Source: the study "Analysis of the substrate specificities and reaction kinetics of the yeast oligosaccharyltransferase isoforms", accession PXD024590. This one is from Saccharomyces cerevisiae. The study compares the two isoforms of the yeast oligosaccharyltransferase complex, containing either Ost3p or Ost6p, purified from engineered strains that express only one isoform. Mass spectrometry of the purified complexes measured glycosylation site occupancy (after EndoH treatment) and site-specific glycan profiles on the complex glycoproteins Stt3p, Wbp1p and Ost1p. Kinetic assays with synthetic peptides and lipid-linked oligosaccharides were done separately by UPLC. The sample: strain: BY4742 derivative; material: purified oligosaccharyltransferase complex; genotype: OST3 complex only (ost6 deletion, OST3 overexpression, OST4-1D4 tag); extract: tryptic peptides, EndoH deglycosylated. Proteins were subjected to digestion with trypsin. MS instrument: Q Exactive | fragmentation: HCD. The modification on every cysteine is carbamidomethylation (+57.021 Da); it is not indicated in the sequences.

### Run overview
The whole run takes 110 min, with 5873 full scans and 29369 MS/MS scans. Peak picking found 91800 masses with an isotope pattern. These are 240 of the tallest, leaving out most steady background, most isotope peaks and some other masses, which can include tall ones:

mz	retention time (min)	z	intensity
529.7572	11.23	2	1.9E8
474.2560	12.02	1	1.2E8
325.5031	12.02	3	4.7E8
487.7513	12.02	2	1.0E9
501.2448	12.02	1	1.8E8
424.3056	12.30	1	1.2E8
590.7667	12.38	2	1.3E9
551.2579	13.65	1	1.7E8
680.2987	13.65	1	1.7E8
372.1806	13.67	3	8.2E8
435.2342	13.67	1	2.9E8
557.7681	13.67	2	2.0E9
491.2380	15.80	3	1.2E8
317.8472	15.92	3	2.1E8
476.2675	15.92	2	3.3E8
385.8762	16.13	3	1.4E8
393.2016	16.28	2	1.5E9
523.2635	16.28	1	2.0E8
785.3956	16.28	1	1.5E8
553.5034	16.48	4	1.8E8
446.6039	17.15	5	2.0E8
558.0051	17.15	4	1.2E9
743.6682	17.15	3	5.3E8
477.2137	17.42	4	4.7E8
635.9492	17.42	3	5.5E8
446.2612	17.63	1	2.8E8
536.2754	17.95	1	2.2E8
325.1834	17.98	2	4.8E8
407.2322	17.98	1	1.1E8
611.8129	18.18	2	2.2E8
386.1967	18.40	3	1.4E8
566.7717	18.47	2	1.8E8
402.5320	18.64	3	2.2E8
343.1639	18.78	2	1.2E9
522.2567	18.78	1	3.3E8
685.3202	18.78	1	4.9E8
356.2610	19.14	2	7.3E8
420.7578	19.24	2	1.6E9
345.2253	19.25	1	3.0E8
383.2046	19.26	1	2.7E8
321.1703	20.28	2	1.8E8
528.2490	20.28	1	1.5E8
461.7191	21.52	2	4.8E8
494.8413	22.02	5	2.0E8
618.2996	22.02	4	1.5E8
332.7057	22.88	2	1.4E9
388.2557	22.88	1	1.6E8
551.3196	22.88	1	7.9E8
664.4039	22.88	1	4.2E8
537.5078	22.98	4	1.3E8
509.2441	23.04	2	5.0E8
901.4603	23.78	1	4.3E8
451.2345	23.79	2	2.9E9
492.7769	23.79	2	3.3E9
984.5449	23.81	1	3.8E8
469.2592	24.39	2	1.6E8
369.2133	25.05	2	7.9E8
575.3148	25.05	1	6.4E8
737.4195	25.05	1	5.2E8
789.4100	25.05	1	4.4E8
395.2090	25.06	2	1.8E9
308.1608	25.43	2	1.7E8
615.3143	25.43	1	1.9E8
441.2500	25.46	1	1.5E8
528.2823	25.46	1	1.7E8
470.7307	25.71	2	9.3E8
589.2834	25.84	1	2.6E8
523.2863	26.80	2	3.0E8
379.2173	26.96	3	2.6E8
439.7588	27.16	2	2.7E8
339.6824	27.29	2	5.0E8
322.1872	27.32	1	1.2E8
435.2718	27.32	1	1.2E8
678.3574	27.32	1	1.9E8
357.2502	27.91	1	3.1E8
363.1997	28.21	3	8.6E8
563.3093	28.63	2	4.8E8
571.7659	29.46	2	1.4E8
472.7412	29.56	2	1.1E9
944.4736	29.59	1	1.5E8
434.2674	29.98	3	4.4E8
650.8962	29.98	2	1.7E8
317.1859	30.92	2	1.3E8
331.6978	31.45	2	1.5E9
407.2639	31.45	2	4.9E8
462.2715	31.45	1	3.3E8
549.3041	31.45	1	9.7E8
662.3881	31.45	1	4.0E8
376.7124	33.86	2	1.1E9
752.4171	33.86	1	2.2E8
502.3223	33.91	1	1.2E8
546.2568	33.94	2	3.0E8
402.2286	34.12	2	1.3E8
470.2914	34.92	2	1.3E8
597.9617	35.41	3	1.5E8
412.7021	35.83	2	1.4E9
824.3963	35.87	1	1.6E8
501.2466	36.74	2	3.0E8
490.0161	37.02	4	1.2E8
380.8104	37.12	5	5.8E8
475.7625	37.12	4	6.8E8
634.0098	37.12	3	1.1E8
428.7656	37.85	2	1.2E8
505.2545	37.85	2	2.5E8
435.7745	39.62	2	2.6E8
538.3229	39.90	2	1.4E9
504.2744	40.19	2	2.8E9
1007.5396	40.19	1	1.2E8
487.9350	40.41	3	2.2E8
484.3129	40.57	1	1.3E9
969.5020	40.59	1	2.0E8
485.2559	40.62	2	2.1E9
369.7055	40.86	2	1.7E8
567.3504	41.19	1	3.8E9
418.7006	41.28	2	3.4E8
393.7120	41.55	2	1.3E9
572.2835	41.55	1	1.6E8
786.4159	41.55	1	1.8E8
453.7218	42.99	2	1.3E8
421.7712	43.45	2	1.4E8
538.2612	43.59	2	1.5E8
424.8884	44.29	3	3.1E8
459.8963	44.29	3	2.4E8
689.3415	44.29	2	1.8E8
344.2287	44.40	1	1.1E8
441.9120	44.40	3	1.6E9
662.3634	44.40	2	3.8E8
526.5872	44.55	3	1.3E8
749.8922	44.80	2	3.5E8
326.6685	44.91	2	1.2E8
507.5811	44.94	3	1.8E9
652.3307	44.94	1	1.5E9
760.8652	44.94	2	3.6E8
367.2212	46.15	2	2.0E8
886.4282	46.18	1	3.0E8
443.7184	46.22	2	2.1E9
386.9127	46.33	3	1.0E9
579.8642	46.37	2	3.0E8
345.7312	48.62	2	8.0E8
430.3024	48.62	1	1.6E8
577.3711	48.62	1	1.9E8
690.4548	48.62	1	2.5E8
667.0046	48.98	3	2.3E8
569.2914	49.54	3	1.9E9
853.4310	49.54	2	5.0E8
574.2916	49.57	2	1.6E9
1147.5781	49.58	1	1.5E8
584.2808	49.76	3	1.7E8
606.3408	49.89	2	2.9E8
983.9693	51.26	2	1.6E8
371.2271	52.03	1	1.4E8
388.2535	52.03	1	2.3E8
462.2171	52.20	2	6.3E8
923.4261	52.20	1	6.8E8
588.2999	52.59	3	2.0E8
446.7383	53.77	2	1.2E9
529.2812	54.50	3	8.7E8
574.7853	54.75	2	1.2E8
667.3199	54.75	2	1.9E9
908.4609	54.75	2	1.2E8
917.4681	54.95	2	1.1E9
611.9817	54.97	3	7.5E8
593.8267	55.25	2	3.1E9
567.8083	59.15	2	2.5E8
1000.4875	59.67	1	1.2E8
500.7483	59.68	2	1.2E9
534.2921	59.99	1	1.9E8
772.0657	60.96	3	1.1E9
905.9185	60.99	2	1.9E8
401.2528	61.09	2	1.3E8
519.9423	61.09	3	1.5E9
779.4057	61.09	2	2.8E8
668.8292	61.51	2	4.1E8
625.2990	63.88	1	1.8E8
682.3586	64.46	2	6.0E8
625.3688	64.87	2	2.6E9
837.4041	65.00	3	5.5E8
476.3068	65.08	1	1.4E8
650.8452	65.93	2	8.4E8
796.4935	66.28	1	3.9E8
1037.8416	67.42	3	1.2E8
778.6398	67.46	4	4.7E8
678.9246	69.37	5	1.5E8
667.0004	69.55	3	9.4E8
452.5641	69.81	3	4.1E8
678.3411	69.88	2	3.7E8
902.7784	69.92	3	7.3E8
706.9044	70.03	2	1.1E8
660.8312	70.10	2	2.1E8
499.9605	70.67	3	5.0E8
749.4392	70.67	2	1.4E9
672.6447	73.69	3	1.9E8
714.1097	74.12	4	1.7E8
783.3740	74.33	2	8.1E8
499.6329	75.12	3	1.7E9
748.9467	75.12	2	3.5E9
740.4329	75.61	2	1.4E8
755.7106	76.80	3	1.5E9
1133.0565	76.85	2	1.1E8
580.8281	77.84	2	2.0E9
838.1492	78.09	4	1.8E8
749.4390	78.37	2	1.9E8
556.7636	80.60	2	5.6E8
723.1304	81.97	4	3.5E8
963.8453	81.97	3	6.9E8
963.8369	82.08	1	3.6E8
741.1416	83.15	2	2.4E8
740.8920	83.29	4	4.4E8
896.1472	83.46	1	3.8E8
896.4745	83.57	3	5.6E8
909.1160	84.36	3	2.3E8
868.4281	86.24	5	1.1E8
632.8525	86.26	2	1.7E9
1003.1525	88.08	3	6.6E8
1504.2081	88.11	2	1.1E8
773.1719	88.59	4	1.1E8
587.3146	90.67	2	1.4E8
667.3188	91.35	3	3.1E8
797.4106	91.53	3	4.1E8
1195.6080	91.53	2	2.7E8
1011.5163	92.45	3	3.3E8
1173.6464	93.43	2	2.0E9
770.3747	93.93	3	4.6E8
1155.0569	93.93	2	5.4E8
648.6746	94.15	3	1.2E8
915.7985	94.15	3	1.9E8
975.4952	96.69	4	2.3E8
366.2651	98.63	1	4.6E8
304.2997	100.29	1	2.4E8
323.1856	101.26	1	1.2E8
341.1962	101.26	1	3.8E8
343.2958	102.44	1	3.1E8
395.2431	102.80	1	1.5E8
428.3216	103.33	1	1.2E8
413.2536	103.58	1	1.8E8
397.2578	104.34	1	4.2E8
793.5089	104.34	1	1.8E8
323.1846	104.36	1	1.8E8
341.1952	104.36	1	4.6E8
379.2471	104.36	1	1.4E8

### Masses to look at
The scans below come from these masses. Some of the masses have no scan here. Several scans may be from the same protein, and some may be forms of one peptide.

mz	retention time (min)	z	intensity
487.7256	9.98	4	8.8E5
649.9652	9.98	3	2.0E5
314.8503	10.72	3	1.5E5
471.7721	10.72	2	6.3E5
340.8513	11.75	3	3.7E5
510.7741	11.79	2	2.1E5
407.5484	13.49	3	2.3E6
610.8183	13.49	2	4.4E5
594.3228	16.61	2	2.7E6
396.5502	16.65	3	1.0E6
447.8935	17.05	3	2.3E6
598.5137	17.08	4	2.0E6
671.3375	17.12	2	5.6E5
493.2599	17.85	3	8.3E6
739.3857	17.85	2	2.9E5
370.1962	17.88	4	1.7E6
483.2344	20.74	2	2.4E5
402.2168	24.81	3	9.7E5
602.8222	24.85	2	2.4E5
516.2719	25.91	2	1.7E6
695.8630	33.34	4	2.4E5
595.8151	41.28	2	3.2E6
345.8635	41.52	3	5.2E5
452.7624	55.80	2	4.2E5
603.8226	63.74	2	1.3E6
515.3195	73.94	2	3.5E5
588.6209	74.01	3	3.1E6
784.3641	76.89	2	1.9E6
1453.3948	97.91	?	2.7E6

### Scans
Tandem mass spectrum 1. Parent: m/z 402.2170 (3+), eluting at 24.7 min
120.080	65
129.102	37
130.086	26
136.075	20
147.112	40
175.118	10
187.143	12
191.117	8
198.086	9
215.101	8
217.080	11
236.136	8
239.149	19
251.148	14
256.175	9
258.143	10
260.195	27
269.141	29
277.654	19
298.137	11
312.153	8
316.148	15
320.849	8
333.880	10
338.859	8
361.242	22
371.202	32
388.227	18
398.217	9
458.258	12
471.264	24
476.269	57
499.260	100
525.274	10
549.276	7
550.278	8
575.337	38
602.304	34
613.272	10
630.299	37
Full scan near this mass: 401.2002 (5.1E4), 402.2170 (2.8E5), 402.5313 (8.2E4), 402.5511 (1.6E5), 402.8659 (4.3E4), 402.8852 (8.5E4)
Labelled peaks: 147.11 = y1 +K, 260.20 = y2 +L, 361.24 = y3 +T, 476.27 = y4 +D, 575.34 = y5 +V, 256.18 = b2 +VR, 371.20 = b3 +D, 499.26 = b4 +Q, 630.30 = b5 +M, 129.10 = y1-18, 130.09 = y1-17, 458.26 = y4-18, 239.15 = b2-17, 120.08 = b2-17(2+), 613.27 = b5-17, 471.26 = a4, 602.30 = a5, 215.10 = internal VD, 217.08 = internal DT, 298.14 = internal VDT-18, 316.15 = internal VDT
Best candidate: VRDQMVDTLK (prob. 0.99)
Protein: 1-acyl-sn-glycerol-3-phosphate acyltransferase (SLC1, P33333)

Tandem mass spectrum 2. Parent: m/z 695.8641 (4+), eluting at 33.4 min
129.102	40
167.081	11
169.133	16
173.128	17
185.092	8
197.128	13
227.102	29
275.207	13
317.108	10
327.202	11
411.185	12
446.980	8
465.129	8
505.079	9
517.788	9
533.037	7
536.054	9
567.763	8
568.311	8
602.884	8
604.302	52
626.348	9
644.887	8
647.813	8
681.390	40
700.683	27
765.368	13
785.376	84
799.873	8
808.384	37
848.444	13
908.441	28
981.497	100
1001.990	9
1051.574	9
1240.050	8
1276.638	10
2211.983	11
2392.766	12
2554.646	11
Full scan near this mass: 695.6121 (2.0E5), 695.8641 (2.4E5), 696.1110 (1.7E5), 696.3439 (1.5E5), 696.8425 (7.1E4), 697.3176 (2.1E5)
Labelled peaks: 275.21 = y2 +KK, 848.44 = y8, 808.38 = y15(2+), 908.44 = y17(2+) +SI, 681.39 = b6, 1051.57 = b10, 626.35 = b12(2+) +IS, 129.10 = y1-18, 799.87 = y15-17(2+), 317.11 = internal SND
Best candidate: IKNEPVPSVSISNDVNTHNEGSSVKK selected as M+1 (prob. 0.90)
Protein: 1-acyl-sn-glycerol-3-phosphate acyltransferase (SLC1, P33333)

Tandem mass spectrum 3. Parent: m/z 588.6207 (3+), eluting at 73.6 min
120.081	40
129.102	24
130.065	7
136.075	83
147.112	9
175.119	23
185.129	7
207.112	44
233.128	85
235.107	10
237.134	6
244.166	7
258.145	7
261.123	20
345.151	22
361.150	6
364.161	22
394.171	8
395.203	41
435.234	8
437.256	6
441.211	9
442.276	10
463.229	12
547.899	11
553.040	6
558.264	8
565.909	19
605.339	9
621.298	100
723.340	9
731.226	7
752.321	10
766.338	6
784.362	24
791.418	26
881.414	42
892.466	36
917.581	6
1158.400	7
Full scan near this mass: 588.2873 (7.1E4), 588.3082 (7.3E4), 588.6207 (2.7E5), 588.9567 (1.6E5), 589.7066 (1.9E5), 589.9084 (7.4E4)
Labelled peaks: -
Best candidate: unassigned

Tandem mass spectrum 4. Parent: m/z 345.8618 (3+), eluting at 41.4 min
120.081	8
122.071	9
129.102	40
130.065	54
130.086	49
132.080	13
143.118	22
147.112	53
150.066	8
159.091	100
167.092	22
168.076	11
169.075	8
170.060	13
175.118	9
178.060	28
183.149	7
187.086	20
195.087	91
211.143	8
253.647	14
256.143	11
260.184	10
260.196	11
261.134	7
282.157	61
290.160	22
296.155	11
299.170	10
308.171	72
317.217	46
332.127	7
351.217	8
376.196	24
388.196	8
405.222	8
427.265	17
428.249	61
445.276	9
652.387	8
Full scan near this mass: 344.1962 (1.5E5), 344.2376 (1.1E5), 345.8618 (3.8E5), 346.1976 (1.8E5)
Labelled peaks: 147.11 = y1 +K, 260.20 = y2 +L, 317.22 = y3 +G, 445.28 = y4 +Q, 195.09 = b2 +GH, 308.17 = b3 +L, 405.22 = b4 +P, 296.16 = b5(2+) +W, 129.10 = y1-18, 130.09 = y1-17, 427.27 = y4-18, 428.25 = y4-17, 290.16 = b3-18, 167.09 = a2, 183.15 = internal LP-28, 211.14 = internal LP, 299.17 = internal QGL, 159.09 = imm W
Best candidate: GHLPWQGLK (prob. 0.99)
Protein: Casein kinase I homolog 1 (YCK1, P23291)

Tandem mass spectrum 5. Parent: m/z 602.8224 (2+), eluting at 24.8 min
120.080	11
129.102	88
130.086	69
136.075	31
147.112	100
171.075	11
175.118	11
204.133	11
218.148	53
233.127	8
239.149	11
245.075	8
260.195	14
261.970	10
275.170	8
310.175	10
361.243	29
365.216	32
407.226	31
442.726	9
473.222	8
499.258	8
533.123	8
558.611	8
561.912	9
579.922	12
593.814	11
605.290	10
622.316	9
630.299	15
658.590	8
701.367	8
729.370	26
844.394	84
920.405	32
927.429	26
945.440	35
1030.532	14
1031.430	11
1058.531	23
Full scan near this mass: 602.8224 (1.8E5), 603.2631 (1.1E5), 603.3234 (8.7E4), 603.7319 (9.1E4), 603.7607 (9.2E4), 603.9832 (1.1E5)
The same neutral mass as scan 1, at another charge and at about the same time. Shared peaks include that scan's b4, b5, y1, y2 and y3.
Labelled peaks: 147.11 = y1 +K, 260.20 = y2 +L, 361.24 = y3 +T, 499.26 = b4, 630.30 = b5 +M, 729.37 = b6 +V, 844.39 = b7 +D, 945.44 = b8 +T, 473.22 = b8(2+), 1058.53 = b9 +L, 129.10 = y1-18, 130.09 = y1-17, 239.15 = b2-17, 927.43 = b8-18, 1030.53 = a9, 593.81 = prec-18(2+)
Best candidate: VRDQMVDTLK (prob. 0.99)
Protein: 1-acyl-sn-glycerol-3-phosphate acyltransferase (SLC1, P33333)

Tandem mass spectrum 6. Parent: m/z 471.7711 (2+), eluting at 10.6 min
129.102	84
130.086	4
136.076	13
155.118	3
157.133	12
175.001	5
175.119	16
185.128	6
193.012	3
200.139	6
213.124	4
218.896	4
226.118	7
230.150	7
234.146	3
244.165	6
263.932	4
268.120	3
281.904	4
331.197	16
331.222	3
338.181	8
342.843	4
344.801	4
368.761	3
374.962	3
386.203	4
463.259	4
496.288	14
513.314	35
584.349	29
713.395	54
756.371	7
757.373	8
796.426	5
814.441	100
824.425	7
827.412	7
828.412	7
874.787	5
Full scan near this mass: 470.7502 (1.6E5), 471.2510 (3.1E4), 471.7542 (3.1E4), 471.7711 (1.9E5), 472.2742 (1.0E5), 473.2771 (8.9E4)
Labelled peaks: 175.12 = y1 +R, 513.31 = y4 +PQL, 584.35 = y5 +A, 713.40 = y6 +E, 814.44 = y7 +T, 230.15 = b2 +KT, 496.29 = y4-17, 796.43 = y7-18, 213.12 = b2-17, 331.20 = a3, 463.26 = prec-17(2+), 226.12 = internal PQ
Best candidate: KTEAPQLR (prob. 0.99)
Protein: Casein kinase I homolog 1 (YCK1, P23291)

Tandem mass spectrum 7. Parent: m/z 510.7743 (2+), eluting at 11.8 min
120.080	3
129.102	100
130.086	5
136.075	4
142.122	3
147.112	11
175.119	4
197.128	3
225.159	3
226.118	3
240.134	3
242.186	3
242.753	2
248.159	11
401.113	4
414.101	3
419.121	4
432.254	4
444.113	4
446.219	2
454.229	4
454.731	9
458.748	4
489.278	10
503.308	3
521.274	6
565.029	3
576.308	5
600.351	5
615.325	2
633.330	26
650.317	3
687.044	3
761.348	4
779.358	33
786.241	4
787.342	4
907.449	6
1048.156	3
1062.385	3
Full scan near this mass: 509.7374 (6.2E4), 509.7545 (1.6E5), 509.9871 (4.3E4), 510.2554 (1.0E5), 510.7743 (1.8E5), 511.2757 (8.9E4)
Labelled peaks: 147.11 = y1 +K, 248.16 = y2 +T, 521.27 = y4 +CL, 650.32 = y5 +E, 779.36 = y6 +E, 907.45 = y7 +K, 454.23 = y7(2+), 242.19 = b2 +LK, 129.10 = y1-18, 130.09 = y1-17, 761.35 = y6-18, 225.16 = b2-17, 401.11 = internal EEC-18, 419.12 = internal EEC
Best candidate: LKEECLTK (prob. 0.99)
Protein: Protein SEY1 (SEY1, Q99287)

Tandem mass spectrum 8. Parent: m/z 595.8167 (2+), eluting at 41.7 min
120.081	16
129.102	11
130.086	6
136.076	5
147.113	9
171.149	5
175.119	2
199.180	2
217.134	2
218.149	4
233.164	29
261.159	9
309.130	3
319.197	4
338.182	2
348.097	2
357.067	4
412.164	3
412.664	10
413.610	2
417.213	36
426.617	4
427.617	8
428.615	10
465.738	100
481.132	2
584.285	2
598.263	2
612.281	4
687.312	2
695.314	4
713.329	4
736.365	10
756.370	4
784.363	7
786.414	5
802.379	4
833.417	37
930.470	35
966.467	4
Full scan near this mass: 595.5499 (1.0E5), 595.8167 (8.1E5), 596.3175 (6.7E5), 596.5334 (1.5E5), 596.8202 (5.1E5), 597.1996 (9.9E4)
Labelled peaks: 147.11 = y1 +K, 218.15 = y2 +A, 319.20 = y3 +T, 736.37 = y7, 833.42 = y8 +P, 417.21 = y8(2+), 930.47 = y9 +P, 465.74 = y9(2+), 261.16 = b2 +IF, 129.10 = y1-18, 130.09 = y1-17, 233.16 = a2, 412.16 = internal PPGC, 612.28 = internal PPGCTV, 120.08 = imm F
Best candidate: IFPPGCTVTAK (prob. 0.99)
Protein: 1-acyl-sn-glycerol-3-phosphate acyltransferase (SLC1, P33333)

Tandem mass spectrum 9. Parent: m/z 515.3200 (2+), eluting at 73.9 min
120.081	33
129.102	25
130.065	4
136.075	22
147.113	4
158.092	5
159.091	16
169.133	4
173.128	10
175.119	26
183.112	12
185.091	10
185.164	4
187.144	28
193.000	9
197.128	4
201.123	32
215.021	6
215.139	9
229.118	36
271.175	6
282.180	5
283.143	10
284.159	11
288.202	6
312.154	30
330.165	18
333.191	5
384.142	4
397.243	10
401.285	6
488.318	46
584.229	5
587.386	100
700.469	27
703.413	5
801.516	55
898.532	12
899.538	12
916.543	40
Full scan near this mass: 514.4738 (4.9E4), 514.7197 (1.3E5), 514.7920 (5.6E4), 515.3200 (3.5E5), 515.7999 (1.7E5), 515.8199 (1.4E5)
Labelled peaks: 175.12 = y1 +R, 288.20 = y2 +L, 401.29 = y3 +I, 488.32 = y4 +S, 587.39 = y5 +V, 700.47 = y6 +I, 801.52 = y7 +T, 916.54 = y8 +D, 229.12 = b2 +ID, 330.17 = b3 +T, 158.09 = y1-17, 271.18 = y2-17, 898.53 = y8-18, 312.15 = b3-18, 201.12 = a2, 187.14 = internal TI-28, 197.13 = internal TI-18, 215.14 = internal TI, 899.54 = y8-18 M+1
Best candidate: IDTIVSILR (prob. 0.99)
Protein: Protein SEY1 (SEY1, Q99287)

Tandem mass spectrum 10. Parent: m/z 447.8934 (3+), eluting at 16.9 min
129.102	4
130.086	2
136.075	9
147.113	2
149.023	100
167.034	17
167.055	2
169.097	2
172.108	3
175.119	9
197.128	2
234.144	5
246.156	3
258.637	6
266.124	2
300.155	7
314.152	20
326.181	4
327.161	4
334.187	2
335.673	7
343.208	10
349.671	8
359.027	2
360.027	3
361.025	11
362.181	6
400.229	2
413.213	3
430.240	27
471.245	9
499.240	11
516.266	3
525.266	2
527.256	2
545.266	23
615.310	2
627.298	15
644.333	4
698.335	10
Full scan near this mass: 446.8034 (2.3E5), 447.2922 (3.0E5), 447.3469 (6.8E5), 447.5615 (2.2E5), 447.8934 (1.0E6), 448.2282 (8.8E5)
Labelled peaks: 175.12 = y1 +R, 246.16 = y2 +A, 343.21 = y3 +P, 172.11 = y3(2+), 430.24 = y4 +S, 545.27 = y5 +D, 644.33 = y6 +V, 362.18 = b3 +[Gln->pyro-Glu]-QLH, 499.24 = b4 +H, 627.30 = b5 +Q, 314.15 = b5(2+), 698.34 = b6 +A, 349.67 = b6(2+), 326.18 = y3-17, 413.21 = y4-17, 527.26 = y5-18, 197.13 = a2, 334.19 = a3, 471.25 = a4, 169.10 = internal PA, 266.12 = internal HQ, 516.27 = internal LHHQ
Best candidate: [Gln->pyro-Glu]-QLHHQAVDSPAR (prob. 0.99)
Protein: Casein kinase I homolog 1 (YCK1, P23291)

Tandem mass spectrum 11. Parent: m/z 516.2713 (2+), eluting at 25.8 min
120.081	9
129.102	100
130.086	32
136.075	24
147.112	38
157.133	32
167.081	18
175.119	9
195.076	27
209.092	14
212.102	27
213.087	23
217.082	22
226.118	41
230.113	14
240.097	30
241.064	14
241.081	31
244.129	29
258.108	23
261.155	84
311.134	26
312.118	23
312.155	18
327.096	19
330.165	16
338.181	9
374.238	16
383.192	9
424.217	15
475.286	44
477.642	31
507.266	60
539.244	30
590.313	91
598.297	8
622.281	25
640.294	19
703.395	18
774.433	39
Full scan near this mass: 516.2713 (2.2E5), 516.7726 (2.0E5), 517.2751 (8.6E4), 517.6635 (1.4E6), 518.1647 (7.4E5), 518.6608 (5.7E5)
Labelled peaks: 147.11 = y1 +K, 261.16 = y2 +N, 374.24 = y3 +L, 475.29 = y4 +T, 590.31 = y5 +D, 703.40 = y6 +I, 774.43 = y7 +A, 258.11 = b2 +QE, 129.10 = y1-18, 130.09 = y1-17, 244.13 = y2-17, 240.10 = b2-18, 241.08 = b2-17, 311.13 = b3-18, 312.12 = b3-17, 424.22 = b4-18, 539.24 = b5-18, 640.29 = b6-18, 230.11 = a2, 507.27 = prec-18(2+), 217.08 = internal DT, 312.16 = internal IDT-18, 330.17 = internal IDT
Best candidate: QEAIDTLNK (prob. 0.99)
Protein: 1-acyl-sn-glycerol-3-phosphate acyltransferase (SLC1, P33333)

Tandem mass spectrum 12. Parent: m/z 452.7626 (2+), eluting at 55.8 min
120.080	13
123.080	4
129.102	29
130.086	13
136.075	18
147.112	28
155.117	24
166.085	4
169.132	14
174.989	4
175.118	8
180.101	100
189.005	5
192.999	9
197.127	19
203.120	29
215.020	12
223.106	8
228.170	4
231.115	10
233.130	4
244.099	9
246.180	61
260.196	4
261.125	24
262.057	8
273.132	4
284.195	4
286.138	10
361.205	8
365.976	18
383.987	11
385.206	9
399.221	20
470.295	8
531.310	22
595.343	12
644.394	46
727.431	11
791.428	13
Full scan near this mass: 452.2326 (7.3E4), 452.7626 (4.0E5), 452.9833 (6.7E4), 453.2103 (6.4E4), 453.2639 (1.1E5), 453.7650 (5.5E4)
Labelled peaks: 147.11 = y1 +K, 246.18 = y2 +V, 361.21 = y3 +D, 531.31 = y5 +GL, 644.39 = y6 +L, 791.43 = y7 +M[Oxidation], 261.13 = b2 +LM[Oxidation], 129.10 = y1-18, 130.09 = y1-17, 228.17 = y2-18, 727.43 = y7-64, 197.13 = b2-64, 595.34 = b6-64, 233.13 = a2, 284.20 = internal LGL, 286.14 = internal GLD, 385.21 = internal GLDV, 399.22 = internal LGLD
Best candidate: LM[Oxidation]LGLDVK (prob. 0.99)
Protein: 1-acyl-sn-glycerol-3-phosphate acyltransferase (SLC1, P33333)

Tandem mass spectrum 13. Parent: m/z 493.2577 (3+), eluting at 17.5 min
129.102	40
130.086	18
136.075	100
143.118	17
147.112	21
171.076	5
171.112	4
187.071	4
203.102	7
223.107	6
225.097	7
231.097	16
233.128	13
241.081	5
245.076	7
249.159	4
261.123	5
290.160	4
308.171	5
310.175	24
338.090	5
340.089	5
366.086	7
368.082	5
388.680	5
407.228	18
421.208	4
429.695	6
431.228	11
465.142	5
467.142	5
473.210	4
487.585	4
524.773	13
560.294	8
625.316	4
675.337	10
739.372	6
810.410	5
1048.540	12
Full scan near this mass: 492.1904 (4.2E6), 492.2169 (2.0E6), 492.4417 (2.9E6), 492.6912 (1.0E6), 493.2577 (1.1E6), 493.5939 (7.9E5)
Labelled peaks: 147.11 = y1 +K, 310.18 = y2 +Y, 1048.54 = y8, 524.77 = y8(2+), 560.29 = y9(2+) +A, 675.34 = y11(2+) +TE, 129.10 = y1-18, 130.09 = y1-17, 421.21 = y3-18, 487.59 = prec-17(3+), 203.10 = internal TE-28, 231.10 = internal TE, 245.08 = internal DE, 739.37 = internal PQLRDE, 136.08 = imm Y
Best candidate: KTEAPQLRDEYK (prob. 0.90)
Protein: Casein kinase I homolog 1 (YCK1, P23291)

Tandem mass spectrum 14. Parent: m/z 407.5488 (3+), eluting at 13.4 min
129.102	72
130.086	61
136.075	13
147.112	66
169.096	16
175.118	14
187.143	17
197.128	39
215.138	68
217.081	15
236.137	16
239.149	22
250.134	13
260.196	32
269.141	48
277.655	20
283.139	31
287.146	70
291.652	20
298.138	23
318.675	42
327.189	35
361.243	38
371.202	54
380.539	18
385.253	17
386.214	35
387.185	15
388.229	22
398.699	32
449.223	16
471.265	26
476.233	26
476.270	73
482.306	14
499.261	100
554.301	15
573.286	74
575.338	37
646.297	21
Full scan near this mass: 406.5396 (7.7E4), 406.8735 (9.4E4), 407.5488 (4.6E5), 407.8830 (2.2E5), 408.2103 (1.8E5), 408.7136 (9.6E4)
Against scan 5, the neutral mass is about 15.99 Da heavier. Recurring here: scan 5's b4, y1, y2 and y3. Shifted by that mass: that scan's b5 to 646.30.
Labelled peaks: 147.11 = y1 +K, 260.20 = y2 +L, 361.24 = y3 +T, 476.27 = y4 +D, 575.34 = y5 +V, 371.20 = b3 +VRD, 499.26 = b4 +Q, 250.13 = b4(2+), 646.30 = b5 +M[Oxidation], 129.10 = y1-18, 130.09 = y1-17, 239.15 = b2-17, 471.27 = a4, 386.21 = prec-64(3+)
Best candidate: VRDQM[Oxidation]VDTLK (prob. 0.99)
Protein: 1-acyl-sn-glycerol-3-phosphate acyltransferase (SLC1, P33333)

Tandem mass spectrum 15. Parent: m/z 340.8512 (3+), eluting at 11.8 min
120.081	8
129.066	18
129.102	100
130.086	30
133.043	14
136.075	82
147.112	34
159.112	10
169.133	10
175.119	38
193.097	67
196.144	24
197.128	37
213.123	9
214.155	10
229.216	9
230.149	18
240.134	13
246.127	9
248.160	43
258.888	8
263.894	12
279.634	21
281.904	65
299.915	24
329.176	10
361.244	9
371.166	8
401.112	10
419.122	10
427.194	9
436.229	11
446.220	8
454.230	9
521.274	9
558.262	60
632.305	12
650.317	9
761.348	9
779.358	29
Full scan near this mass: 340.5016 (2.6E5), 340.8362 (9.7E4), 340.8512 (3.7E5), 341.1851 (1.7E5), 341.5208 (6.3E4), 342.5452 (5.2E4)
Same neutral mass as scan 7, in a different charge state and at about the same time. The peaks in common include that scan's y1, y2, y4, y5, y6 and y7(2+).
Labelled peaks: 147.11 = y1 +K, 248.16 = y2 +T, 361.24 = y3 +L, 521.27 = y4 +C, 650.32 = y5 +E, 779.36 = y6 +E, 454.23 = y7(2+) +K, 129.10 = y1-18, 130.09 = y1-17, 230.15 = y2-18, 632.31 = y5-18, 761.35 = y6-18, 401.11 = internal EEC-18, 419.12 = internal EEC, 133.04 = imm C(cam)
Best candidate: LKEECLTK (prob. 0.99)
Protein: Protein SEY1 (SEY1, Q99287)

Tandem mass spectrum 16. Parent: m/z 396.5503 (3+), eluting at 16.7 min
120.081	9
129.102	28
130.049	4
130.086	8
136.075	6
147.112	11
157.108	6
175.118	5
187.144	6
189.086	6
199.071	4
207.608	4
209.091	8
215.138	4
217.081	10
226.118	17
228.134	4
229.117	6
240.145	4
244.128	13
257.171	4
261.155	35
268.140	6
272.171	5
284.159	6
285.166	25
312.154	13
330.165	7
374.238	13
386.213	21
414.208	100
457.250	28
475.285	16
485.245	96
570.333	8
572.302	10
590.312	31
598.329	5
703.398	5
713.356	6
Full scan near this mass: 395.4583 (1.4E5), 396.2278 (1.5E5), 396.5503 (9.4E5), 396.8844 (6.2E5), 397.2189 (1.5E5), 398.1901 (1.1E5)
Relative to scan 11, the neutral mass is about 156.10 Da heavier. The peaks in common include that scan's y1, y2, y3, y4, y5 and y6. Shifted by that mass: scan 11's b2 to 414.21 (b3 here).
Labelled peaks: 147.11 = y1 +K, 261.16 = y2 +N, 374.24 = y3 +L, 475.29 = y4 +T, 590.31 = y5 +D, 703.40 = y6 +I, 285.17 = b2 +RQ, 414.21 = b3 +E, 207.61 = b3(2+), 485.25 = b4 +A, 598.33 = b5 +I, 713.36 = b6 +D, 129.10 = y1-18, 130.09 = y1-17, 244.13 = y2-17, 572.30 = y5-18, 268.14 = b2-17, 257.17 = a2, 386.21 = a3, 457.25 = a4, 570.33 = a5, 187.14 = internal TL-28, 189.09 = internal DT-28, 199.07 = internal DT-18, 215.14 = internal TL, 217.08 = internal DT, 228.13 = internal LN, 229.12 = internal ID, 312.15 = internal IDT-18, 330.17 = internal IDT
Best candidate: RQEAIDTLNK (prob. 0.99)
Protein: 1-acyl-sn-glycerol-3-phosphate acyltransferase (SLC1, P33333)

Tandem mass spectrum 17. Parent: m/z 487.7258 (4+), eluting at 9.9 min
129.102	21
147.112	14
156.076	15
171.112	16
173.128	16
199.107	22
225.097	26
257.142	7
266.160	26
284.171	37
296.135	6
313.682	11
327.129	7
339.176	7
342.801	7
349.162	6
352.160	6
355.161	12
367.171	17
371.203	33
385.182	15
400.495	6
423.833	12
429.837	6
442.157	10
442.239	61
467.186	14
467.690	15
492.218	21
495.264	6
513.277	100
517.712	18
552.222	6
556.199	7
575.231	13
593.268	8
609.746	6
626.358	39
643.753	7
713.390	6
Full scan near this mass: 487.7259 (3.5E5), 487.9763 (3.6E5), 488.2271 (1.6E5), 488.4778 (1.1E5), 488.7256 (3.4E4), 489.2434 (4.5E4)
Labelled peaks: 147.11 = y1 +K, 284.17 = y2 +H, 371.20 = y3 +S, 442.24 = y4 +A, 513.28 = y5 +A, 257.14 = y5(2+), 626.36 = y6 +L, 313.68 = y6(2+), 713.39 = y7 +S, 199.11 = b2 +TP, 593.27 = b5 +EQH, 517.71 = b9(2+), 129.10 = y1-18, 266.16 = y2-18, 495.26 = y5-18, 171.11 = a2, 225.10 = internal SH, 296.14 = internal ASH, 327.13 = internal PND, 349.16 = internal HPN, 355.16 = internal PEQ, 367.17 = internal AASH, 442.16 = internal PNDD, 492.22 = internal PEQH, 556.20 = internal PNDDN
Best candidate: TPEQHPNDDNSSLAASHK (prob. 0.99)
Protein: Casein kinase I homolog 1 (YCK1, P23291)

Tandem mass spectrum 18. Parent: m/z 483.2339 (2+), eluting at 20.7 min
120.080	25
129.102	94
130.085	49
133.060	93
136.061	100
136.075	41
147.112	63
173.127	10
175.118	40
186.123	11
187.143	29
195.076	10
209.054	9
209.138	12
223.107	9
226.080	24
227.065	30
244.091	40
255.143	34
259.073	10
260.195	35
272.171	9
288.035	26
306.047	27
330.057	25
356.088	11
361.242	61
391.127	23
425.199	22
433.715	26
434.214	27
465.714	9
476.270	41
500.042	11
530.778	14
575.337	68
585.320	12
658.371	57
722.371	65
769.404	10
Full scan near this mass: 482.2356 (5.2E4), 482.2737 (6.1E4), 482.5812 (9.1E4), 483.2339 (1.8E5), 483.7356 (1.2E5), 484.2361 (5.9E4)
Relative to scan 14, the neutral mass is about 255.17 Da lighter. Shared peaks include scan 14's y1, y2, y3, y4 and y5. Moved by the same mass: that scan's b4 to 244.09 (b2 here), b5 to 391.13 (b3 here).
Labelled peaks: 147.11 = y1 +K, 260.20 = y2 +L, 361.24 = y3 +T, 476.27 = y4 +D, 575.34 = y5 +V, 722.37 = y6 +M[Oxidation], 244.09 = b2 +DQ, 391.13 = b3 +M[Oxidation], 129.10 = y1-18, 130.09 = y1-17, 658.37 = y6-64, 226.08 = b2-18, 227.07 = b2-17
Best candidate: DQM[Oxidation]VDTLK (prob. 0.99)
Protein: 1-acyl-sn-glycerol-3-phosphate acyltransferase (SLC1, P33333)

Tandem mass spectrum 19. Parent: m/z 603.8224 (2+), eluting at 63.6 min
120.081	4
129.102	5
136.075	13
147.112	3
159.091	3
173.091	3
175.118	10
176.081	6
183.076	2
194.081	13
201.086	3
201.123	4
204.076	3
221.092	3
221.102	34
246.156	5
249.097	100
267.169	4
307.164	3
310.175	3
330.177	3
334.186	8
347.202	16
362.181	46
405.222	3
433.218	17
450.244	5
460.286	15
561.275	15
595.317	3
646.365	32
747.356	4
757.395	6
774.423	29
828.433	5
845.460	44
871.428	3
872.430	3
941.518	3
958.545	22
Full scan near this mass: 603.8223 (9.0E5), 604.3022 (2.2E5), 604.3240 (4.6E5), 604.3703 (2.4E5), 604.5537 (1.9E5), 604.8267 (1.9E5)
Labelled peaks: 175.12 = y1 +R, 246.16 = y2 +A, 347.20 = y3 +T, 460.29 = y4 +I, 646.37 = y5 +W, 774.42 = y6 +Q, 845.46 = y7 +A, 958.55 = y8 +L, 249.10 = b2 +[Gln->pyro-Glu]-QH, 362.18 = b3 +L, 433.22 = b4 +A, 561.28 = b5 +Q, 747.36 = b6 +W, 330.18 = y3-17, 757.40 = y6-17, 828.43 = y7-17, 941.52 = y8-17, 221.10 = a2, 334.19 = a3, 405.22 = a4, 173.09 = internal TA, 450.24 = internal HLAQ, 159.09 = imm W
Best candidate: [Gln->pyro-Glu]-QHLAQWITAR (prob. 0.99)
Protein: 1-acyl-sn-glycerol-3-phosphate acyltransferase (SLC1, P33333)

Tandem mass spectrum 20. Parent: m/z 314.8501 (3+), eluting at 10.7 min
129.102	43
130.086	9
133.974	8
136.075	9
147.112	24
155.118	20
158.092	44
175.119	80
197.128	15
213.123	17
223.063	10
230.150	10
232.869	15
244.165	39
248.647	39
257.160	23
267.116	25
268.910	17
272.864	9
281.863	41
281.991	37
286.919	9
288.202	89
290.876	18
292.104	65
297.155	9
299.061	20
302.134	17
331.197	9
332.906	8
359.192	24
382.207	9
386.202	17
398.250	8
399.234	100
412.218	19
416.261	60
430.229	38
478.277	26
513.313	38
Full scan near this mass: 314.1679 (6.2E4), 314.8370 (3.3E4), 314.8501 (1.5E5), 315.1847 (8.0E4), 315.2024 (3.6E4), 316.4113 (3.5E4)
Same neutral mass as scan 6, in a different charge state and at about the same time. The peaks in common include that scan's b2, y1 and y4.
Labelled peaks: 175.12 = y1 +R, 288.20 = y2 +L, 416.26 = y3 +Q, 513.31 = y4 +P, 257.16 = y4(2+), 230.15 = b2 +KT, 359.19 = b3 +E, 430.23 = b4 +A, 158.09 = y1-17, 398.25 = y3-18, 399.23 = y3-17, 248.65 = y4-17(2+), 213.12 = b2-17, 412.22 = b4-18, 331.20 = a3, 297.16 = internal APQ, 302.13 = internal TEA
Best candidate: KTEAPQLR (prob. 0.99)
Protein: Casein kinase I homolog 1 (YCK1, P23291)

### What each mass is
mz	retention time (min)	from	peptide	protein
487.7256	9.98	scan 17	TPEQHPNDDNSSLAASHK	YCK1
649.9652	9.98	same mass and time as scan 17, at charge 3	TPEQHPNDDNSSLAASHK	YCK1
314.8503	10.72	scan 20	KTEAPQLR	YCK1
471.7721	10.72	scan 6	KTEAPQLR	YCK1
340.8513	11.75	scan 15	LKEECLTK	SEY1
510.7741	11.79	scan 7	LKEECLTK	SEY1
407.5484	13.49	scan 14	VRDQM[Oxidation]VDTLK	SLC1
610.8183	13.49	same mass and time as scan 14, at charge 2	VRDQM[Oxidation]VDTLK	SLC1
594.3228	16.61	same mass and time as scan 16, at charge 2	RQEAIDTLNK	SLC1
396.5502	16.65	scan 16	RQEAIDTLNK	SLC1
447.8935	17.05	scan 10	[Gln->pyro-Glu]-QLHHQAVDSPAR	YCK1
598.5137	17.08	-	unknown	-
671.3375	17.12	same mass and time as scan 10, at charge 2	[Gln->pyro-Glu]-QLHHQAVDSPAR	YCK1
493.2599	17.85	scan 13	KTEAPQLRDEYK	YCK1
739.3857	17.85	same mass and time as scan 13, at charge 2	KTEAPQLRDEYK	YCK1
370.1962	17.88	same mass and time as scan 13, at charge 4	KTEAPQLRDEYK	YCK1
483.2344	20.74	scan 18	DQM[Oxidation]VDTLK	SLC1
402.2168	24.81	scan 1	VRDQMVDTLK	SLC1
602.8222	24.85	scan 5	VRDQMVDTLK	SLC1
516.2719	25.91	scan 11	QEAIDTLNK	SLC1
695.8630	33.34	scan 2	IKNEPVPSVSISNDVNTHNEGSSVKK selected as M+1	SLC1
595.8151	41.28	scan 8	IFPPGCTVTAK	SLC1
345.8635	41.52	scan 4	GHLPWQGLK	YCK1
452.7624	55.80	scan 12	LM[Oxidation]LGLDVK	SLC1
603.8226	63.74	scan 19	[Gln->pyro-Glu]-QHLAQWITAR	SLC1
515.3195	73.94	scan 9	IDTIVSILR	SEY1
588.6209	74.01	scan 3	unknown	-
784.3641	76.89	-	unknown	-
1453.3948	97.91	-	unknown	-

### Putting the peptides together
- Scans 1, 2, 5, 8, 11, 12, 14, 16, 18 and 19: 8 peptides of 1-acyl-sn-glycerol-3-phosphate acyltransferase (SLC1, P33333). These scans cover residues 40-49, 57-64, 94-104, 130-139, 234-243 and 276-301 of its 303 residues.
- Scans 4, 6, 10, 13, 17 and 20: 5 peptides of Casein kinase I homolog 1 (YCK1, P23291). These scans cover residues 31-42, 103-114, 271-279 and 512-529 of its 538 residues.
- Scans 7, 9 and 15: 2 peptides of Protein SEY1 (SEY1, Q99287). These scans cover residues 339-346 and 553-561 of its 776 residues.